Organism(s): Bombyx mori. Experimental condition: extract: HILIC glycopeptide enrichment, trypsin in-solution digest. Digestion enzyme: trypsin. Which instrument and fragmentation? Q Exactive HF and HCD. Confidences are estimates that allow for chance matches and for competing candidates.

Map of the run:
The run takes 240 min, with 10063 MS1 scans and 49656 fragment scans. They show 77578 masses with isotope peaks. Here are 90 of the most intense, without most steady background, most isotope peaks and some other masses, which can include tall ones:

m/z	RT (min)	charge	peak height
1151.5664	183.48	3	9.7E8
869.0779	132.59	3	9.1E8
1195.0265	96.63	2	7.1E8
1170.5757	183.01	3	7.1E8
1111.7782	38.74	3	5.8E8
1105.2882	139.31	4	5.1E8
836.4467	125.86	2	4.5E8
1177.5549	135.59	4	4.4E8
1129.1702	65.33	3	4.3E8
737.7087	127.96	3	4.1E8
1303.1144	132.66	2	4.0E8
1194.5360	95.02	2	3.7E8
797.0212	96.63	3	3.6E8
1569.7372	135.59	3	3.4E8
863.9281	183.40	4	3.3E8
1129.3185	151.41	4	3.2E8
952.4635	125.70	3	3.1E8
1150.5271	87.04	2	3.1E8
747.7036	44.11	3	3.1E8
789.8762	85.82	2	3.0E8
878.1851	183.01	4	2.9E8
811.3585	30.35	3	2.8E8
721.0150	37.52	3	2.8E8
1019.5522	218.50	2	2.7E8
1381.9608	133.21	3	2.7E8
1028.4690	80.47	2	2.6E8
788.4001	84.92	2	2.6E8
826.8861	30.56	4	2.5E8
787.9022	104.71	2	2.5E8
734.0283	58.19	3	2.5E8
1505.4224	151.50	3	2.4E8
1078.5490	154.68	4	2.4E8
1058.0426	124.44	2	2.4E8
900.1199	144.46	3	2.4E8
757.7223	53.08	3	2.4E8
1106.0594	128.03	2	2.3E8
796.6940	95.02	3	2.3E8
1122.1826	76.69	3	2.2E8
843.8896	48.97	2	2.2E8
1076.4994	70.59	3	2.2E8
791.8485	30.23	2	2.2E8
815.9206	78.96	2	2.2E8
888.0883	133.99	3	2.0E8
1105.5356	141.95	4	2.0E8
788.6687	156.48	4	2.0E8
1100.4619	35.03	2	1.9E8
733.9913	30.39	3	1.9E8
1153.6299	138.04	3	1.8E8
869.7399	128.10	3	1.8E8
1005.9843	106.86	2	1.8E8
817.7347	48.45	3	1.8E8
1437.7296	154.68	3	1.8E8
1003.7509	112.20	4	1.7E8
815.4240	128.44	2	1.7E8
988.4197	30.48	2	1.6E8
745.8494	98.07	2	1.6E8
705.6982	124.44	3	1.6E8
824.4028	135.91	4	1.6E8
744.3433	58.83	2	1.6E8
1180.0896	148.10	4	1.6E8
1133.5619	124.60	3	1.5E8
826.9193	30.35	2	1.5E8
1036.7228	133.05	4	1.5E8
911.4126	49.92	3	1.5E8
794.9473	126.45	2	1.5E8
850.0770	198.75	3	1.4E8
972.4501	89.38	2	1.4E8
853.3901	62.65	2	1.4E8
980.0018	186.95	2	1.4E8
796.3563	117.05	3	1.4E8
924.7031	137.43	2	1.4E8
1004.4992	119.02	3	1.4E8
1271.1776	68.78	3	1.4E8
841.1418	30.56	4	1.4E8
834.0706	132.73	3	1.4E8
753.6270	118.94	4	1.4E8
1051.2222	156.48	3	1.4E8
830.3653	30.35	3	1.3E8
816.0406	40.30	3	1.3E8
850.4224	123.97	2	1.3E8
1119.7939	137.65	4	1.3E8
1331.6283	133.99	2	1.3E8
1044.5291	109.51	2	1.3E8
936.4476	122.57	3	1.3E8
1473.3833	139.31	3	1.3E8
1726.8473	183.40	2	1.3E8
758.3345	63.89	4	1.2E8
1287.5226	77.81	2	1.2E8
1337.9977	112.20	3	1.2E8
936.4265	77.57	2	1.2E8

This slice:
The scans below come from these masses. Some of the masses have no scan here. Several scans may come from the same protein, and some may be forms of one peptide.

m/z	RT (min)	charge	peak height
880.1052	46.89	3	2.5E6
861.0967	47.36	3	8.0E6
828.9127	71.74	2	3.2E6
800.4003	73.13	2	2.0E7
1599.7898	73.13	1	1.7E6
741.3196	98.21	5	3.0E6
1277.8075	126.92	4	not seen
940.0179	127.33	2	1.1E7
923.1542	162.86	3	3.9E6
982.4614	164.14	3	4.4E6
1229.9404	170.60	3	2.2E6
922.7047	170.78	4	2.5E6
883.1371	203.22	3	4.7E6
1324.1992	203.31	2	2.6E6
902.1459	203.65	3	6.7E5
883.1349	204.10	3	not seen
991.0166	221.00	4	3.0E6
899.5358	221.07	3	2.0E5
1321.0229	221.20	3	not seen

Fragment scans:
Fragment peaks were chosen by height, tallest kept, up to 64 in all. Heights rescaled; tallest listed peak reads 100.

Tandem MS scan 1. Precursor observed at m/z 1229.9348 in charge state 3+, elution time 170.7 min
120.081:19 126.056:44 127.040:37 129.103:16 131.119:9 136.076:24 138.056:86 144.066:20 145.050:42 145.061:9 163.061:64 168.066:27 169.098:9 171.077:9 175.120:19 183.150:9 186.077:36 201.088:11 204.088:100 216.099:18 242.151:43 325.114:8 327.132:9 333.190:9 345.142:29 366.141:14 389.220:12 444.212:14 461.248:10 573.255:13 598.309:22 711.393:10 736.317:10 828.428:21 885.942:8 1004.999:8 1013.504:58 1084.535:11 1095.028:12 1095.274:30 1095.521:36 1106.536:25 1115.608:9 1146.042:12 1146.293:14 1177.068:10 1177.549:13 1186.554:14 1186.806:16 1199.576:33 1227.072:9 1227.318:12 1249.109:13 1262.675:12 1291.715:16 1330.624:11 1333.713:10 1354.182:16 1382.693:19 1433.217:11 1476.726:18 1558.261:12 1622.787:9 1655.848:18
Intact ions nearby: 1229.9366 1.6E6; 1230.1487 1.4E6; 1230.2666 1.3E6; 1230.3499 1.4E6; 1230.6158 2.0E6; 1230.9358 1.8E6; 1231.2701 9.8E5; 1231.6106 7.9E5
Proposed sequence: SGAEVEYSTGPIVWGEPGTN(deam)GQHAFYQLIHQGTR
Match confidence: 99%
Assigned peaks: 175.120 -> y1; 333.190 -> y3; 461.248 -> y4; 598.309 -> y5; 711.393 -> y6; 1115.608 -> y9; 1262.675 -> y10; 1333.713 -> y11; 1655.848 -> y14; 828.428 -> y14^2+; 885.942 -> y15^2+; 1013.504 -> y18^2+; 1106.536 -> y20^2+; 1199.576 -> y21^2+; 1249.109 -> y22^2+; 1354.182 -> y24^2+; 1382.693 -> y25^2+; 1433.217 -> y26^2+; 1558.261 -> y28^2+; 1622.787 -> y29^2+; 145.061 -> b2; 216.099 -> b3; 345.142 -> b4; 444.212 -> b5; 573.255 -> b6; 736.317 -> b7; 1004.999 -> y18-NH3^2+; 327.132 -> b4-H2O; 120.081 -> immonium F; 136.076 -> immonium Y

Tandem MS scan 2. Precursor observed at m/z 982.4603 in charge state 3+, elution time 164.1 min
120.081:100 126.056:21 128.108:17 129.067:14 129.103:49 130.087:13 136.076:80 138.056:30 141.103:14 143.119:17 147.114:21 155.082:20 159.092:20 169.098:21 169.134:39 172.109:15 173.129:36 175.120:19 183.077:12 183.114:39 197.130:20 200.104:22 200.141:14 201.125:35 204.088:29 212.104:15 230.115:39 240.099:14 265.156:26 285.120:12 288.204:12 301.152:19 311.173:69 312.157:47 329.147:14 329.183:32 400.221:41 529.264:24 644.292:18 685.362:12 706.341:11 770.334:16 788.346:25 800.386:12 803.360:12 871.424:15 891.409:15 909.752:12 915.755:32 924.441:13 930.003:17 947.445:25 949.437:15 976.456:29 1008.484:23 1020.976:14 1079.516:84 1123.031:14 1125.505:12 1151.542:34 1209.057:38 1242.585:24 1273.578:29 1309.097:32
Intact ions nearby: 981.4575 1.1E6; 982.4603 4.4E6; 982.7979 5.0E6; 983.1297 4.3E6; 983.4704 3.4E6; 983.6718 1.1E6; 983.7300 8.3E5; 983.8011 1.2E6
Proposed sequence: VTQAEDGSPVDFSQEISFHADKYEFV
Match confidence: 99%
Assigned peaks: 265.156 -> y2; 685.362 -> y5; 800.386 -> y6; 871.424 -> y7; 1008.484 -> y8; 1242.585 -> y10; 1079.516 -> y18^2+; 1123.031 -> y19^2+; 1151.542 -> y20^2+; 1209.057 -> y21^2+; 1273.578 -> y22^2+; 1309.097 -> y23^2+; 915.755 -> y24^3+; 949.437 -> y25^3+; 201.125 -> b2; 329.183 -> b3; 400.221 -> b4; 529.264 -> b5; 644.292 -> b6; 788.346 -> b8; 183.114 -> b2-H2O; 311.173 -> b3-H2O; 312.157 -> b3-NH3; 770.334 -> b8-H2O; 173.129 -> a2; 976.456 -> p-H2O^3+; 169.134 -> PV-CO internal; 172.109 -> QA-CO internal; 197.130 -> PV internal; 200.104 -> QA internal; 212.104 -> TQ-H2O internal; 230.115 -> TQ internal; 301.152 -> TQA internal; 329.147 -> QAE internal; 120.081 -> immonium F; 136.076 -> immonium Y

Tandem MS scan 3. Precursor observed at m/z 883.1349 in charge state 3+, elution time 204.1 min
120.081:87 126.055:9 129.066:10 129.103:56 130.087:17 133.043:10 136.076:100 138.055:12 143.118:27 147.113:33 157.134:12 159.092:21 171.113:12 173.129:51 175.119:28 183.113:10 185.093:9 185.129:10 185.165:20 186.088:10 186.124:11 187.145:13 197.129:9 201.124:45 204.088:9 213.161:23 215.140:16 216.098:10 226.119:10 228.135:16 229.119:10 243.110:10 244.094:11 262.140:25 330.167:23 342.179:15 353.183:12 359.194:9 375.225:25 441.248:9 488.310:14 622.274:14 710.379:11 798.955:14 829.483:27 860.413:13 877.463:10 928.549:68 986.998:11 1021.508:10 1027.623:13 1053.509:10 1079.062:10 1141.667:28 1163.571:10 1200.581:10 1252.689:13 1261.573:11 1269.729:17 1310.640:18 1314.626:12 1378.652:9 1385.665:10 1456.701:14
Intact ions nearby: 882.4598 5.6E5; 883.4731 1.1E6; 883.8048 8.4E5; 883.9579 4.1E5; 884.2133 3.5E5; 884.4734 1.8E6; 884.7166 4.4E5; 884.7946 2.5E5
Proposed sequence: SLEYESQGQGSIVQNVVNNLIIDK
Match confidence: 99%
Assigned peaks: 147.113 -> y1; 262.140 -> y2; 375.225 -> y3; 488.310 -> y4; 829.483 -> y7; 928.549 -> y8; 1027.623 -> y9; 1141.667 -> y10; 1269.729 -> y11; 201.124 -> b2; 330.167 -> b3; 622.274 -> b5; 1378.652 -> b13; 129.103 -> y1-H2O; 130.087 -> y1-NH3; 1252.689 -> y11-NH3; 183.113 -> b2-H2O; 1261.573 -> b12-H2O; 173.129 -> a2; 185.165 -> IV-CO internal; 186.088 -> QG internal; 213.161 -> IV internal; 216.098 -> SQ internal; 228.135 -> VQ internal; 229.119 -> ID internal; 243.110 -> QN internal; 342.179 -> VQN internal; 441.248 -> VQNV internal; 136.076 -> immonium Y

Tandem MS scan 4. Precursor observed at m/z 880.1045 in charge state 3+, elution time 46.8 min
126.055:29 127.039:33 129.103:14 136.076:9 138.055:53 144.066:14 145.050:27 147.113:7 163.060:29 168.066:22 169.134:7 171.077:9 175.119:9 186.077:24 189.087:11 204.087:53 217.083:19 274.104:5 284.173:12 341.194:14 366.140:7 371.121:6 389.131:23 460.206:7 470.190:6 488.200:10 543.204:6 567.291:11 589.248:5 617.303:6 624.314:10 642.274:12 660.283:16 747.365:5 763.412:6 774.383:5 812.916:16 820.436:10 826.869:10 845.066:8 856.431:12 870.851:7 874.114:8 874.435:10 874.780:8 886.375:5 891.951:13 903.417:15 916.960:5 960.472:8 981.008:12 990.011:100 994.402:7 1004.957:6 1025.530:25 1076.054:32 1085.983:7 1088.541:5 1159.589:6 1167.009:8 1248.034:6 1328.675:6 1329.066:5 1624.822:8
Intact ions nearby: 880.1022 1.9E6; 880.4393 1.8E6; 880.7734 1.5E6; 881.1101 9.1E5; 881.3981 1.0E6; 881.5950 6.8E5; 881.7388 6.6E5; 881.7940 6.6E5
Proposed sequence: SEGDVTAPVASPAQHDAGKPVPADH(cam)K
Match confidence: 45%
Close rivals: SEGDVTAPVASPAQH(cam)DAGKPVPADHK 20%
The site of the modification is ambiguous.
Assigned peaks for the first candidate: 147.113 -> y1; 341.194 -> y2; 624.314 -> y5; 820.436 -> y7; 1328.675 -> y12; 1624.822 -> y15; 812.916 -> y15^2+; 856.431 -> y16^2+; 891.951 -> y17^2+; 990.011 -> y19^2+; 1025.530 -> y20^2+; 1076.054 -> y21^2+; 217.083 -> b2; 274.104 -> b3; 389.131 -> b4; 488.200 -> b5; 589.248 -> b6; 660.283 -> b7; 129.103 -> y1-H2O; 981.008 -> y19-H2O^2+; 371.121 -> b4-H2O; 470.190 -> b5-H2O; 642.274 -> b7-H2O; 189.087 -> a2; 460.206 -> a5; 874.435 -> p-NH3^3+

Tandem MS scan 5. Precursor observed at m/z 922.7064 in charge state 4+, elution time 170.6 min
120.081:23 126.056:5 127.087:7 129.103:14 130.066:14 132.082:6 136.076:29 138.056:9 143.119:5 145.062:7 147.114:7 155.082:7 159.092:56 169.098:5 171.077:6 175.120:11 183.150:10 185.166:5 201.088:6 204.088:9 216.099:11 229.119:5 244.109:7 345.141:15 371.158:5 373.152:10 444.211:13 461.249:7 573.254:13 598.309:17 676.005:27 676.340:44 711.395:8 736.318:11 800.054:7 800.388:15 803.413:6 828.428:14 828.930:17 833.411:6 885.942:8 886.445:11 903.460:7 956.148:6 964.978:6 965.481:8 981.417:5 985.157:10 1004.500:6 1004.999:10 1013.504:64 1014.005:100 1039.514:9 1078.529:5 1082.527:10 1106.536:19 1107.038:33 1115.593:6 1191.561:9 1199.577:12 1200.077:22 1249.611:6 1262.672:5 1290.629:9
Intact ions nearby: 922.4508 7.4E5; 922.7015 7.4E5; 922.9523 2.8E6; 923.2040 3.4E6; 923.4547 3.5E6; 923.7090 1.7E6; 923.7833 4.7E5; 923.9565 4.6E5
The same neutral mass as scan 1, in a different charge state and at about the same time. Recurring here: scan 1's y6, y9, y10, y14^2+, y15^2+, y18^2+, y20^2+ and y21^2+.
Proposed sequence: SGAEVEYSTGPIVWGEPGTN(deam)GQHAFYQLIHQGTR
Match confidence: 98%
Assigned peaks: 175.120 -> y1; 461.249 -> y4; 598.309 -> y5; 711.395 -> y6; 1115.593 -> y9; 1262.672 -> y10; 828.428 -> y14^2+; 885.942 -> y15^2+; 964.978 -> y17^2+; 1013.504 -> y18^2+; 676.005 -> y18^3+; 1106.536 -> y20^2+; 1199.577 -> y21^2+; 800.054 -> y21^3+; 145.062 -> b2; 216.099 -> b3; 345.141 -> b4; 444.211 -> b5; 573.254 -> b6; 736.318 -> b7; 981.417 -> b10; 1191.561 -> b12; 1290.629 -> b13; 1004.500 -> y18-H2O^2+; 1004.999 -> y18-NH3^2+; 127.087 -> GP-CO internal; 155.082 -> GP internal; 201.088 -> AE internal; 229.119 -> EV internal; 244.109 -> WG internal; 371.158 -> PGTN(deam) internal; 373.152 -> WGE internal; 120.081 -> immonium F; 136.076 -> immonium Y; 159.092 -> immonium W; 676.340 -> y18^3+ 13C; 800.388 -> y21^3+ 13C; 828.930 -> y14^2+ 13C; 886.445 -> y15^2+ 13C; 965.481 -> y17^2+ 13C; 1014.005 -> y18^2+ 13C; 1107.038 -> y20^2+ 13C; 1200.077 -> y21^2+ 13C

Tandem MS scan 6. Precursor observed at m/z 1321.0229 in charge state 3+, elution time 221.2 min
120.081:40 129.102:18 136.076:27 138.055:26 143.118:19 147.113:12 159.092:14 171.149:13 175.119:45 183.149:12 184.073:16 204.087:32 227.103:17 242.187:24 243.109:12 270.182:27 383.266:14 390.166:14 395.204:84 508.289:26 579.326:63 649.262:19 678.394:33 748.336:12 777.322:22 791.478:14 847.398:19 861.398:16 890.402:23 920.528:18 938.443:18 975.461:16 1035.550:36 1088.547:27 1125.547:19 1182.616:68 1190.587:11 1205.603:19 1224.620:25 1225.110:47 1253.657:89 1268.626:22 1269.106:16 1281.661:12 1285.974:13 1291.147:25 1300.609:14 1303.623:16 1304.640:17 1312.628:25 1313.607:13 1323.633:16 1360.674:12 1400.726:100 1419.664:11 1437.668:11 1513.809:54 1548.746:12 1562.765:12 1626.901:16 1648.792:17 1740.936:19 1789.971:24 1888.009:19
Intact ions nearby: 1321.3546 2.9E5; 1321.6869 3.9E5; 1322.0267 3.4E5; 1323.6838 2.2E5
Proposed sequence: VVPEYC(cam)VQLTETEVLNQAFNLLFAFDEIVALGYR
Match confidence: 99%
Assigned peaks: 175.119 -> y1; 395.204 -> y3; 508.289 -> y4; 579.326 -> y5; 678.394 -> y6; 791.478 -> y7; 920.528 -> y8; 1035.550 -> y9; 1182.616 -> y10; 1253.657 -> y11; 1400.726 -> y12; 1513.809 -> y13; 1626.901 -> y14; 1740.936 -> y15; 1888.009 -> y16; 748.336 -> b6; 847.398 -> b7; 975.461 -> b8; 1088.547 -> b9; 171.149 -> a2; 227.103 -> PE internal; 243.109 -> NQ internal; 390.166 -> PEY internal; 649.262 -> PEYC(cam)V internal; 777.322 -> PEYC(cam)VQ internal; 120.081 -> immonium F; 136.076 -> immonium Y

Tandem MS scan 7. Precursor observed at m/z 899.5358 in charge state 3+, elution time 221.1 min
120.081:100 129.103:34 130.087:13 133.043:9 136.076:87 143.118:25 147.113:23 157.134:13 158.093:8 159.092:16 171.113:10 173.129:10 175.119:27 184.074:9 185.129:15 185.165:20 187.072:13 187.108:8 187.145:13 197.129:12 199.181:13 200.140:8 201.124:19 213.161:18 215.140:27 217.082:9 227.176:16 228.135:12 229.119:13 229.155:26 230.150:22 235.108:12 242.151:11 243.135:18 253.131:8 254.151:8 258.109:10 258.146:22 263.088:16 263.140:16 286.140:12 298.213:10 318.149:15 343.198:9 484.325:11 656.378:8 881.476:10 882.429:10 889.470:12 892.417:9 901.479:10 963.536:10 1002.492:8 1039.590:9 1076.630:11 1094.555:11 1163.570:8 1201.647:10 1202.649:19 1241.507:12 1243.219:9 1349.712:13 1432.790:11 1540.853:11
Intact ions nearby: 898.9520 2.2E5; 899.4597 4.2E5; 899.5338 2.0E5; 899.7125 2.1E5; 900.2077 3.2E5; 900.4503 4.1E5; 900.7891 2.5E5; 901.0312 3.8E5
Proposed sequence: unknown

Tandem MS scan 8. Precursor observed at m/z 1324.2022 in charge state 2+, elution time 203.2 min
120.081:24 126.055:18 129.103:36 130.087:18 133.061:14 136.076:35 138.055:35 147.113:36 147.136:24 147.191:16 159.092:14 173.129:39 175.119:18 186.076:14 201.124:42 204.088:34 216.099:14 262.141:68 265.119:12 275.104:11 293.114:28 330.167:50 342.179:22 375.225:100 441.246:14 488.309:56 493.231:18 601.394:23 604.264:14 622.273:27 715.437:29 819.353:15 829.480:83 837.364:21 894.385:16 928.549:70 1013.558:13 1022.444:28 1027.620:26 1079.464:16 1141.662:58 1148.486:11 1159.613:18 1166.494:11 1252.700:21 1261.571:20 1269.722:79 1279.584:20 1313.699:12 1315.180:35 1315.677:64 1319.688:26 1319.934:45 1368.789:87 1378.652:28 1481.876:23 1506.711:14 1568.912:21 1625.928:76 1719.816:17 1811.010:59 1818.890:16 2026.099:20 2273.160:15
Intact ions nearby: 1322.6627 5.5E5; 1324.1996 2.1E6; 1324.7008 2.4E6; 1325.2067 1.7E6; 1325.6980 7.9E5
Same neutral mass as scan 3, in a different charge state. Shared peaks include that scan's y2, y3, y4, y7, y8, y9, y10 and y11.
Proposed sequence: SLEYESQGQGSIVQNVVNNLIIDK
Match confidence: 99%
Assigned peaks: 147.113 -> y1; 262.141 -> y2; 375.225 -> y3; 488.309 -> y4; 601.394 -> y5; 715.437 -> y6; 829.480 -> y7; 928.549 -> y8; 1027.620 -> y9; 1141.662 -> y10; 1269.722 -> y11; 1368.789 -> y12; 1481.876 -> y13; 1568.912 -> y14; 1625.928 -> y15; 1811.010 -> y17; 2026.099 -> y19; 1013.558 -> y19^2+; 1159.613 -> y21^2+; 201.124 -> b2; 330.167 -> b3; 493.231 -> b4; 622.273 -> b5; 837.364 -> b7; 894.385 -> b8; 1022.444 -> b9; 1079.464 -> b10; 1166.494 -> b11; 1279.584 -> b12; 1378.652 -> b13; 1506.711 -> b14; 1719.816 -> b16; 1818.890 -> b17; 2273.160 -> b21; 129.103 -> y1-H2O; 130.087 -> y1-NH3; 1252.700 -> y11-NH3; 604.264 -> b5-H2O; 819.353 -> b7-H2O; 1148.486 -> b11-H2O; 1261.571 -> b12-H2O; 173.129 -> a2; 1315.180 -> p-H2O^2+; 1315.677 -> p-NH3^2+; 216.099 -> SQ internal; 265.119 -> EY-CO internal; 275.104 -> EY-H2O internal; 293.114 -> EY internal; 342.179 -> VQN internal; 441.246 -> VQNV internal; 136.076 -> immonium Y

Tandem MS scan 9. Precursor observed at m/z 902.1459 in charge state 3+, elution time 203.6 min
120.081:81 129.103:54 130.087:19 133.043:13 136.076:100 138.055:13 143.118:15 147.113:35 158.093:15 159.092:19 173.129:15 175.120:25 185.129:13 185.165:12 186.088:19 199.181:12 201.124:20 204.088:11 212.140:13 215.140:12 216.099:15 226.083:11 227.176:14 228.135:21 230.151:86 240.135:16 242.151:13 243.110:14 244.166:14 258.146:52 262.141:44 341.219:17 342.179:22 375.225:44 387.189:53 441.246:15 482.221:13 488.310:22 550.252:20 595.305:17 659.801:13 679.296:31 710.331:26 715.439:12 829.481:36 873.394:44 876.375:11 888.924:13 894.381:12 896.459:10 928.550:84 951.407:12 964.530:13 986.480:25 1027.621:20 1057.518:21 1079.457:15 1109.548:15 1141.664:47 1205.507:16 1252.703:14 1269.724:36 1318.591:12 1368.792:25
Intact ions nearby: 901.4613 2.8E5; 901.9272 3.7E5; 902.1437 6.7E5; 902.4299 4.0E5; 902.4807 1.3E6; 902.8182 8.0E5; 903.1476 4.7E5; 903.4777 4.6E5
Relative to scan 8, the neutral mass is about 57.03 Da heavier. The peaks in common include scan 8's y4, y6, y7, y8, y9, y10, y11 and y12. Moved by the same mass: scan 8's b2 to 258.146, b3 to 387.189, b4 to 550.252, b5 to 679.296, b7 to 894.381.
Proposed sequence: (cam)-SLEYESQGQGSIVQNVVNNLIIDK
Match confidence: 65%
Assigned peaks: 147.113 -> y1; 262.141 -> y2; 375.225 -> y3; 488.310 -> y4; 715.439 -> y6; 829.481 -> y7; 928.550 -> y8; 1027.621 -> y9; 1141.664 -> y10; 1269.724 -> y11; 1368.792 -> y12; 258.146 -> b2; 387.189 -> b3; 550.252 -> b4; 679.296 -> b5; 894.381 -> b7; 951.407 -> b8; 129.103 -> y1-H2O; 130.087 -> y1-NH3; 1252.703 -> y11-NH3; 240.135 -> b2-H2O; 876.375 -> b7-H2O; 1205.507 -> b11-H2O; 1318.591 -> b12-H2O; 230.151 -> a2; 896.459 -> p-NH3^3+; 158.093 -> QG-CO internal; 173.129 -> SI-CO internal; 186.088 -> QG internal; 199.181 -> LI-CO internal; 201.124 -> SI internal; 216.099 -> SQ internal; 227.176 -> LI internal; 228.135 -> VQ internal; 243.110 -> QN internal; 341.219 -> IVQ internal; 342.179 -> VQN internal; 441.246 -> VQNV internal; 136.076 -> immonium Y

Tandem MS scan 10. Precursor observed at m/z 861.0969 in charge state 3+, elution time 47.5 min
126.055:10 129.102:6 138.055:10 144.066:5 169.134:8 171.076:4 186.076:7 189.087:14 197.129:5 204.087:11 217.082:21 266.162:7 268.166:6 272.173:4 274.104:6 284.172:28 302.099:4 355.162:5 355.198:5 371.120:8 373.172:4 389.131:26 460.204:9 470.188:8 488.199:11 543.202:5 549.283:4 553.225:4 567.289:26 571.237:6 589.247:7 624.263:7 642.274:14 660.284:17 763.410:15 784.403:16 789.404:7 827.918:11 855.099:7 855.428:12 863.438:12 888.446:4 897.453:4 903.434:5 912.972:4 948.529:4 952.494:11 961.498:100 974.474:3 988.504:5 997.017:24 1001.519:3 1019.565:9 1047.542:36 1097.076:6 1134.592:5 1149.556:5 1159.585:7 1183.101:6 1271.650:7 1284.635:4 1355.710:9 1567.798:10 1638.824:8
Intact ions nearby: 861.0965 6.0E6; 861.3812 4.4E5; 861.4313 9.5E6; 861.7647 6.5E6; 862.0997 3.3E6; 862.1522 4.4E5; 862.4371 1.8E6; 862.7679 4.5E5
Proposed sequence: SEGDVTAPVASPAQHDAGKPVPADHK
Match confidence: 99%
Assigned peaks: 284.172 -> y2; 567.289 -> y5; 763.410 -> y7; 948.529 -> y9; 1019.565 -> y10; 1134.592 -> y11; 1271.650 -> y12; 1567.798 -> y15; 784.403 -> y15^2+; 827.918 -> y16^2+; 863.438 -> y17^2+; 912.972 -> y18^2+; 961.498 -> y19^2+; 997.017 -> y20^2+; 1047.542 -> y21^2+; 1097.076 -> y22^2+; 1183.101 -> y24^2+; 217.082 -> b2; 274.104 -> b3; 389.131 -> b4; 488.199 -> b5; 589.247 -> b6; 660.284 -> b7; 1149.556 -> b24^2+; 129.102 -> y1-H2O; 266.162 -> y2-H2O; 549.283 -> y5-H2O; 952.494 -> y19-H2O^2+; 988.504 -> y20-NH3^2+; 371.120 -> b4-H2O; 470.188 -> b5-H2O; 571.237 -> b6-H2O; 642.274 -> b7-H2O; 189.087 -> a2; 460.204 -> a5; 169.134 -> PV-CO internal; 197.129 -> PV internal; 268.166 -> APV internal; 302.099 -> EGD internal; 355.198 -> PVAS internal; 373.172 -> GDVT internal

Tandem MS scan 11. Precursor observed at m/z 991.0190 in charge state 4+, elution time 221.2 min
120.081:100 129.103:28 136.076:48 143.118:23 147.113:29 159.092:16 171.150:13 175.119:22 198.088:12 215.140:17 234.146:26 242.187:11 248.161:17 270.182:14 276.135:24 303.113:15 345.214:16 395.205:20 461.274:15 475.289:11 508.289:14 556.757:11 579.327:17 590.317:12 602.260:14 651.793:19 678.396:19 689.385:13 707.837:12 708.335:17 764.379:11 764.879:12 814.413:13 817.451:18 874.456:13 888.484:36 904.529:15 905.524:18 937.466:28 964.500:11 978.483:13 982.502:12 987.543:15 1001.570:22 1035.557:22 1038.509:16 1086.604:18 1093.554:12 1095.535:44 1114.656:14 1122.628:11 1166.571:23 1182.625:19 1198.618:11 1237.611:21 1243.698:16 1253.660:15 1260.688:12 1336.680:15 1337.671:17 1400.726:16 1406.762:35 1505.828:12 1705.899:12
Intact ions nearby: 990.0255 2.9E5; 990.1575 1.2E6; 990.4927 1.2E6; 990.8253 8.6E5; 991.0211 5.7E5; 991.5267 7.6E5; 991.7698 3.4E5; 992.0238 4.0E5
The same neutral mass as scan 6, at another charge and at about the same time. The peaks in common include scan 6's y3, y4, y5, y6, y9, y10, y11 and y12.
Proposed sequence: VVPEYC(cam)VQLTETEVLNQAFNLLFAFDEIVALGYR
Match confidence: 90%
Assigned peaks: 175.119 -> y1; 395.205 -> y3; 508.289 -> y4; 579.327 -> y5; 678.396 -> y6; 1035.557 -> y9; 1182.625 -> y10; 1253.660 -> y11; 1400.726 -> y12; 171.150 -> a2; 120.081 -> immonium F; 136.076 -> immonium Y

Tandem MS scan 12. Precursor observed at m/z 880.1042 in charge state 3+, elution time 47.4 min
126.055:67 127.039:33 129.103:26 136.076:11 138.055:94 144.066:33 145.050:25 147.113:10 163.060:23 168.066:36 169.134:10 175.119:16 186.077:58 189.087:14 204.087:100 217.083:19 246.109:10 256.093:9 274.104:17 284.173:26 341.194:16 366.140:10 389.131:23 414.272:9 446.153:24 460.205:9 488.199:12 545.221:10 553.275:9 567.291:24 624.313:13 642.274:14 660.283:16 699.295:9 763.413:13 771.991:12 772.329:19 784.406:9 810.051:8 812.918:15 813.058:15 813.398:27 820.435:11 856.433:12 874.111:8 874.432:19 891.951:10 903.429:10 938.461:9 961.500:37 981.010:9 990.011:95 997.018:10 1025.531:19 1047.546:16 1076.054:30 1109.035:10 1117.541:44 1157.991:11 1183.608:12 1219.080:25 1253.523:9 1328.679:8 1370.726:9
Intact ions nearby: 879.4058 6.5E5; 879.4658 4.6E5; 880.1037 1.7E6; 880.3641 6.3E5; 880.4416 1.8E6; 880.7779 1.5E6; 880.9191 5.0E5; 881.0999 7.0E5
Proposed sequence: SEGDVTAPVASPAQH(cam)DAGKPVPADHK
Match confidence: 40%
Close rivals: SEGDVTAPVASPAQHDAGKPVPADH(cam)K 10%; SEGDVTAPVASPAQHDAGK(cam)PVPADHK 10%; SEGDVTAPVASPAQHD(cam)AGKPVPADHK 5%
The site of the modification is ambiguous.
Assigned peaks for the first candidate: 147.113 -> y1; 284.173 -> y2; 567.291 -> y5; 763.413 -> y7; 1328.679 -> y12; 812.918 -> y15^2+; 856.433 -> y16^2+; 891.951 -> y17^2+; 990.011 -> y19^2+; 1025.531 -> y20^2+; 1076.054 -> y21^2+; 217.083 -> b2; 274.104 -> b3; 389.131 -> b4; 488.199 -> b5; 660.283 -> b7; 129.103 -> y1-H2O; 981.010 -> y19-H2O^2+; 256.093 -> b3-H2O; 642.274 -> b7-H2O; 189.087 -> a2; 246.109 -> a3; 460.205 -> a5; 874.432 -> p-NH3^3+

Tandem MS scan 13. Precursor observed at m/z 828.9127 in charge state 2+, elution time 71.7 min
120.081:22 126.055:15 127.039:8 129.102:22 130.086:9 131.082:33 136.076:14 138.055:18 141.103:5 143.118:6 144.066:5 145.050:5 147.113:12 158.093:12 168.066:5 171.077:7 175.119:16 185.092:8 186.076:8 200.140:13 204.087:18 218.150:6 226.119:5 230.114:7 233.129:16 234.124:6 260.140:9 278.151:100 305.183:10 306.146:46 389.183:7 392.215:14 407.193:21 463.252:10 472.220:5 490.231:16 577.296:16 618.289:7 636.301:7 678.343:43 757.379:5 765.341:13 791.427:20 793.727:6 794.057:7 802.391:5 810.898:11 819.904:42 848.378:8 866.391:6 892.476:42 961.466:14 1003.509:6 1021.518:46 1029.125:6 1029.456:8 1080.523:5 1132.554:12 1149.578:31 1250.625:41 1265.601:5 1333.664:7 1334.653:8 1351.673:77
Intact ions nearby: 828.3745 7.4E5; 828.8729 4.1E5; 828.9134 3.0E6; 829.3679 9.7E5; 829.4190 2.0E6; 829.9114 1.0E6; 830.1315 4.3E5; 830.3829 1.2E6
Proposed sequence: (cam)-TFTTQETITNASSAK
Match confidence: 25%
Assigned peaks: 147.113 -> y1; 218.150 -> y2; 305.183 -> y3; 392.215 -> y4; 463.252 -> y5; 577.296 -> y6; 678.343 -> y7; 791.427 -> y8; 892.476 -> y9; 1021.518 -> y10; 1149.578 -> y11; 1250.625 -> y12; 1351.673 -> y13; 306.146 -> b2; 407.193 -> b3; 636.301 -> b5; 765.341 -> b6; 866.391 -> b7; 1080.523 -> b9; 1265.601 -> b11; 129.102 -> y1-H2O; 130.086 -> y1-NH3; 200.140 -> y2-H2O; 1003.509 -> y10-H2O; 1132.554 -> y11-NH3; 1333.664 -> y13-H2O; 1334.653 -> y13-NH3; 389.183 -> b3-H2O; 490.231 -> b4-H2O; 618.289 -> b5-H2O; 848.378 -> b7-H2O; 961.466 -> b8-H2O; 131.082 -> a1; 278.151 -> a2; 819.904 -> p-H2O^2+; 230.114 -> TQ internal; 120.081 -> immonium F

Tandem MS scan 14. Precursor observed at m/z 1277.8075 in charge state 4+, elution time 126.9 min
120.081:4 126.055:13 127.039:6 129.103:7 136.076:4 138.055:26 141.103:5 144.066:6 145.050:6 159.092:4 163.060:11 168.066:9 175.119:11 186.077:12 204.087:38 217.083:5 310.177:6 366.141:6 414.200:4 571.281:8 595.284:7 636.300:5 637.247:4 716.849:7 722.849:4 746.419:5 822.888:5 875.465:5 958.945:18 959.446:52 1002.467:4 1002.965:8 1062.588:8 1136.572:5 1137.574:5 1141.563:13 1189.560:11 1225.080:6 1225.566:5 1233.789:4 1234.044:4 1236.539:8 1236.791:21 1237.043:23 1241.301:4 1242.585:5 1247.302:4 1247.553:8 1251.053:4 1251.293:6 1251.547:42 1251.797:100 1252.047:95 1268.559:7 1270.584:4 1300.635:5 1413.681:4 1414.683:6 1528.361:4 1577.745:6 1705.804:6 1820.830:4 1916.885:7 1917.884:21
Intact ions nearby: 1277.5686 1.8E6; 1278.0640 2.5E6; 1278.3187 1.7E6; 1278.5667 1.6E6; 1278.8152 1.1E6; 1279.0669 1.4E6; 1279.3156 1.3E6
Proposed sequence: unassigned

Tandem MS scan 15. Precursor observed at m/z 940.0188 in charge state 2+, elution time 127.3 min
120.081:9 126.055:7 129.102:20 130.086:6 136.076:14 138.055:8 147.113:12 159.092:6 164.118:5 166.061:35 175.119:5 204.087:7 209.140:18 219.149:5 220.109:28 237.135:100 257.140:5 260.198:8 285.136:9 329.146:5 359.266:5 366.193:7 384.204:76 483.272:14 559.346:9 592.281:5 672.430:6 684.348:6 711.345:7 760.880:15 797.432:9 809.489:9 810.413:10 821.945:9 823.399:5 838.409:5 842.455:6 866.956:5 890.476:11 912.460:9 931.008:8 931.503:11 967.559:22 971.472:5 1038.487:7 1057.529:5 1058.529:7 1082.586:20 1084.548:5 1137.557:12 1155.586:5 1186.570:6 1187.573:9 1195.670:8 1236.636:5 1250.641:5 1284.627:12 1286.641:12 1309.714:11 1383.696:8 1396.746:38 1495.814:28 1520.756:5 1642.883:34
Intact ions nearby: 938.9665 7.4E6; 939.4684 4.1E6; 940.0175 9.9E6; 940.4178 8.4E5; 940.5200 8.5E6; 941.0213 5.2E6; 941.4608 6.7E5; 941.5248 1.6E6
Proposed sequence: VHFVSNIDGTHLAEVLK
Match confidence: 99%
Assigned peaks: 147.113 -> y1; 260.198 -> y2; 359.266 -> y3; 559.346 -> y5; 672.430 -> y6; 809.489 -> y7; 967.559 -> y9; 1082.586 -> y10; 1195.670 -> y11; 1309.714 -> y12; 1396.746 -> y13; 1495.814 -> y14; 1642.883 -> y15; 821.945 -> y15^2+; 890.476 -> y16^2+; 237.135 -> b2; 384.204 -> b3; 483.272 -> b4; 684.348 -> b6; 797.432 -> b7; 912.460 -> b8; 1520.756 -> b14; 760.880 -> b14^2+; 810.413 -> b15^2+; 866.956 -> b16^2+; 129.102 -> y1-H2O; 130.086 -> y1-NH3; 366.193 -> b3-H2O; 209.140 -> a2; 931.008 -> p-H2O^2+; 931.503 -> p-NH3^2+; 257.140 -> HF-CO internal; 285.136 -> HF internal; 120.081 -> immonium F

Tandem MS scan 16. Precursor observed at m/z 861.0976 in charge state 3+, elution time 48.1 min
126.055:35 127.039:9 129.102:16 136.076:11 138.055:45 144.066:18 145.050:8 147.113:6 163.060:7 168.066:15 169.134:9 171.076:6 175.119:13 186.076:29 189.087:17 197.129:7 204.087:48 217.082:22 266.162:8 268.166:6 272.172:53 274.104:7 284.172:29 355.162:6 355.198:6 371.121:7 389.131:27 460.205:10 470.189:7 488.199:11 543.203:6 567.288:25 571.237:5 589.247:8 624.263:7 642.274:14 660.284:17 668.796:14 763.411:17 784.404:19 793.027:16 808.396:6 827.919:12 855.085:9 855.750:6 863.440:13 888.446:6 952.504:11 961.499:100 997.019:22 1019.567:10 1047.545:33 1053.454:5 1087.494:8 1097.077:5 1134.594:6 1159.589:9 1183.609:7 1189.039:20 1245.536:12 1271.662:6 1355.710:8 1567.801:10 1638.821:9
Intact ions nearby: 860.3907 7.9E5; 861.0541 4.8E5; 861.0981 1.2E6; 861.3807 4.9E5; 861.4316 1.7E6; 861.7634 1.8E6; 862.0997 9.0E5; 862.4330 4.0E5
The same precursor as scan 10. Recurring here: that scan's y15, y15^2+, y16^2+, y17^2+, y19^2+, y20^2+, y21^2+ and y22^2+.
Proposed sequence: SEGDVTAPVASPAQHDAGKPVPADHK
Match confidence: 99%
Assigned peaks: 147.113 -> y1; 284.172 -> y2; 567.288 -> y5; 763.411 -> y7; 1019.567 -> y10; 1134.594 -> y11; 1271.662 -> y12; 1567.801 -> y15; 784.404 -> y15^2+; 827.919 -> y16^2+; 863.440 -> y17^2+; 961.499 -> y19^2+; 997.019 -> y20^2+; 1047.545 -> y21^2+; 1097.077 -> y22^2+; 217.082 -> b2; 274.104 -> b3; 389.131 -> b4; 488.199 -> b5; 589.247 -> b6; 660.284 -> b7; 129.102 -> y1-H2O; 266.162 -> y2-H2O; 371.121 -> b4-H2O; 470.189 -> b5-H2O; 571.237 -> b6-H2O; 642.274 -> b7-H2O; 189.087 -> a2; 460.205 -> a5; 855.085 -> p-H2O^3+; 169.134 -> PV-CO internal; 197.129 -> PV internal; 268.166 -> APV internal; 355.198 -> PVAS internal

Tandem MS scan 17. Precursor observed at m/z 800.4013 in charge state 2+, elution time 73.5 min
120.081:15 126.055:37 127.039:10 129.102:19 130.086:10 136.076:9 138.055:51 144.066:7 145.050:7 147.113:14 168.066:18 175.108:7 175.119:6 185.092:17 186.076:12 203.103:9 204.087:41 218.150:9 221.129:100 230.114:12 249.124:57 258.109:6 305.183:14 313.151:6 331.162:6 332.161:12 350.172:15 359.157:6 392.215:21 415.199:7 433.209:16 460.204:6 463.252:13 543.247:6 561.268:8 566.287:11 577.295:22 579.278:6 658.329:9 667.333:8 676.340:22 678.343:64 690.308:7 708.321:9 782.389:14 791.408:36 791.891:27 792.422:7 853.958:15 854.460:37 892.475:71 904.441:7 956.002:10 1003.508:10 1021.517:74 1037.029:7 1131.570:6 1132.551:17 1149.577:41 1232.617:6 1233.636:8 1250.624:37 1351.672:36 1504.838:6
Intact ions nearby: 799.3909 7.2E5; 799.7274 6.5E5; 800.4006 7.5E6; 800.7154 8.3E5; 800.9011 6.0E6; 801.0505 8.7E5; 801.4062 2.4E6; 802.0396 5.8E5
Proposed sequence: TFTTQETITNASSAK
Match confidence: 99%
Assigned peaks: 147.113 -> y1; 218.150 -> y2; 305.183 -> y3; 392.215 -> y4; 463.252 -> y5; 577.295 -> y6; 678.343 -> y7; 892.475 -> y9; 1021.517 -> y10; 1149.577 -> y11; 1250.624 -> y12; 1351.672 -> y13; 676.340 -> y13^2+; 249.124 -> b2; 350.172 -> b3; 579.278 -> b5; 708.321 -> b6; 129.102 -> y1-H2O; 130.086 -> y1-NH3; 331.162 -> y7-NH3^2+; 1003.508 -> y10-H2O; 1131.570 -> y11-H2O; 1132.551 -> y11-NH3; 566.287 -> y11-H2O^2+; 1232.617 -> y12-H2O; 667.333 -> y13-H2O^2+; 332.161 -> b3-H2O; 433.209 -> b4-H2O; 561.268 -> b5-H2O; 690.308 -> b6-H2O; 904.441 -> b8-H2O; 221.129 -> a2; 791.891 -> p-NH3^2+; 175.108 -> TT-CO internal; 185.092 -> TT-H2O internal; 203.103 -> TT internal; 230.114 -> TQ internal; 258.109 -> QE internal; 359.157 -> TQE internal; 460.204 -> TTQE internal; 120.081 -> immonium F

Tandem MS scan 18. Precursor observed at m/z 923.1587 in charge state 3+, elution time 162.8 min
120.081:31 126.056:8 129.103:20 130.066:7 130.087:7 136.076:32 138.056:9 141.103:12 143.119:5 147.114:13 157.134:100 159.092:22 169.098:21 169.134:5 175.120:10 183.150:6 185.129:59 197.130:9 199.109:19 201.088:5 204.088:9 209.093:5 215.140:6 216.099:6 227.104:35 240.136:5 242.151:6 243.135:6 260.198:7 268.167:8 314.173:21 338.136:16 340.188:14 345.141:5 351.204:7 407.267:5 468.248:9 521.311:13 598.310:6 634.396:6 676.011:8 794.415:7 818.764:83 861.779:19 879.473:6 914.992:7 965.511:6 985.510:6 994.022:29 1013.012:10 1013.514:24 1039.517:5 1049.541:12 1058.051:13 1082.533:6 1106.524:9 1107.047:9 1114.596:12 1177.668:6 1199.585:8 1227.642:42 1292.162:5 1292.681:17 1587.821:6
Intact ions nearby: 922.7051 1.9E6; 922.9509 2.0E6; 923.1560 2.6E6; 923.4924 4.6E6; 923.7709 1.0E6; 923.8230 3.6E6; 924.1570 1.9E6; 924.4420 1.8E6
Proposed sequence: AIEPELQGTAAVTGHDASTNGLINFLK
Match confidence: 99%
Assigned peaks: 147.114 -> y1; 260.198 -> y2; 407.267 -> y3; 521.311 -> y4; 634.396 -> y5; 1177.668 -> y11; 1292.681 -> y12; 1587.821 -> y15; 794.415 -> y15^2+; 879.473 -> y17^2+; 914.992 -> y18^2+; 965.511 -> y19^2+; 994.022 -> y20^2+; 1058.051 -> y21^2+; 1114.596 -> y22^2+; 1227.642 -> y24^2+; 818.764 -> y24^3+; 1292.162 -> y25^2+; 861.779 -> y25^3+; 185.129 -> b2; 314.173 -> b3; 129.103 -> y1-H2O; 130.087 -> y1-NH3; 985.510 -> y20-NH3^2+; 1049.541 -> y21-NH3^2+; 157.134 -> a2; 199.109 -> EP-CO internal; 209.093 -> EP-H2O internal; 215.140 -> IE-CO internal; 216.099 -> TN internal; 227.104 -> EP internal; 242.151 -> LQ internal; 243.135 -> IE internal; 340.188 -> IEP internal; 468.248 -> PELQ internal; 120.081 -> immonium F

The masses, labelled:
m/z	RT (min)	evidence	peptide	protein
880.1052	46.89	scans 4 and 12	SEGDVTAPVASPAQHDAGKPVPADH(cam)K (only a guess)	COPD, if the peptide is right
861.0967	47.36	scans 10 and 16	SEGDVTAPVASPAQHDAGKPVPADHK	COPD
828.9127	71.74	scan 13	(cam)-TFTTQETITNASSAK (only a guess)	Glucose-6-phosphate isomerase (Q2F5I6), if the peptide is right
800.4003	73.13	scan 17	TFTTQETITNASSAK	Glucose-6-phosphate isomerase (Q2F5I6)
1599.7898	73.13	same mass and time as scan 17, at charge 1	TFTTQETITNASSAK	Glucose-6-phosphate isomerase (Q2F5I6)
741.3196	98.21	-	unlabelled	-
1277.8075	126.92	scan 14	unlabelled	-
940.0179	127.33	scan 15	VHFVSNIDGTHLAEVLK	Glucose-6-phosphate isomerase (Q2F5I6)
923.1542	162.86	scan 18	AIEPELQGTAAVTGHDASTNGLINFLK	Glucose-6-phosphate isomerase (Q2F5I6)
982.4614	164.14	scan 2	VTQAEDGSPVDFSQEISFHADKYEFV	COPD
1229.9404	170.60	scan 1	SGAEVEYSTGPIVWGEPGTN(deam)GQHAFYQLIHQGTR	Glucose-6-phosphate isomerase (Q2F5I6)
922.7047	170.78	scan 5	SGAEVEYSTGPIVWGEPGTN(deam)GQHAFYQLIHQGTR	Glucose-6-phosphate isomerase (Q2F5I6)
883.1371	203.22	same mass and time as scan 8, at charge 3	SLEYESQGQGSIVQNVVNNLIIDK	Low molecular mass lipoprotein PBMHP-12 (P09335)
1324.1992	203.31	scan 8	SLEYESQGQGSIVQNVVNNLIIDK	Low molecular mass lipoprotein PBMHP-12 (P09335)
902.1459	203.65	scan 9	(cam)-SLEYESQGQGSIVQNVVNNLIIDK (uncertain)	Low molecular mass lipoprotein PBMHP-12 (P09335), if the peptide is right
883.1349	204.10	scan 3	SLEYESQGQGSIVQNVVNNLIIDK	Low molecular mass lipoprotein PBMHP-12 (P09335)
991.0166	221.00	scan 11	VVPEYC(cam)VQLTETEVLNQAFNLLFAFDEIVALGYR	COPD
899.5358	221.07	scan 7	unlabelled	-
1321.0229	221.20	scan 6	VVPEYC(cam)VQLTETEVLNQAFNLLFAFDEIVALGYR	COPD

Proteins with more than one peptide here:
- Scans 1, 5, 15, 17 and 18: 4 peptides of Glucose-6-phosphate isomerase (778462, Q2F5I6). These scans cover residues 184-200, 215-229, 370-403 and 527-553 of its 556 residues. Scan 13 may belong here too.
- Scans 2, 6, 10, 11 and 16: 3 peptides of Coatomer subunit delta (COPD, D2Y4R5). These scans cover residues 89-122, 242-267 and 482-507 of its 507 residues. Scans 4 and 12 may belong here too.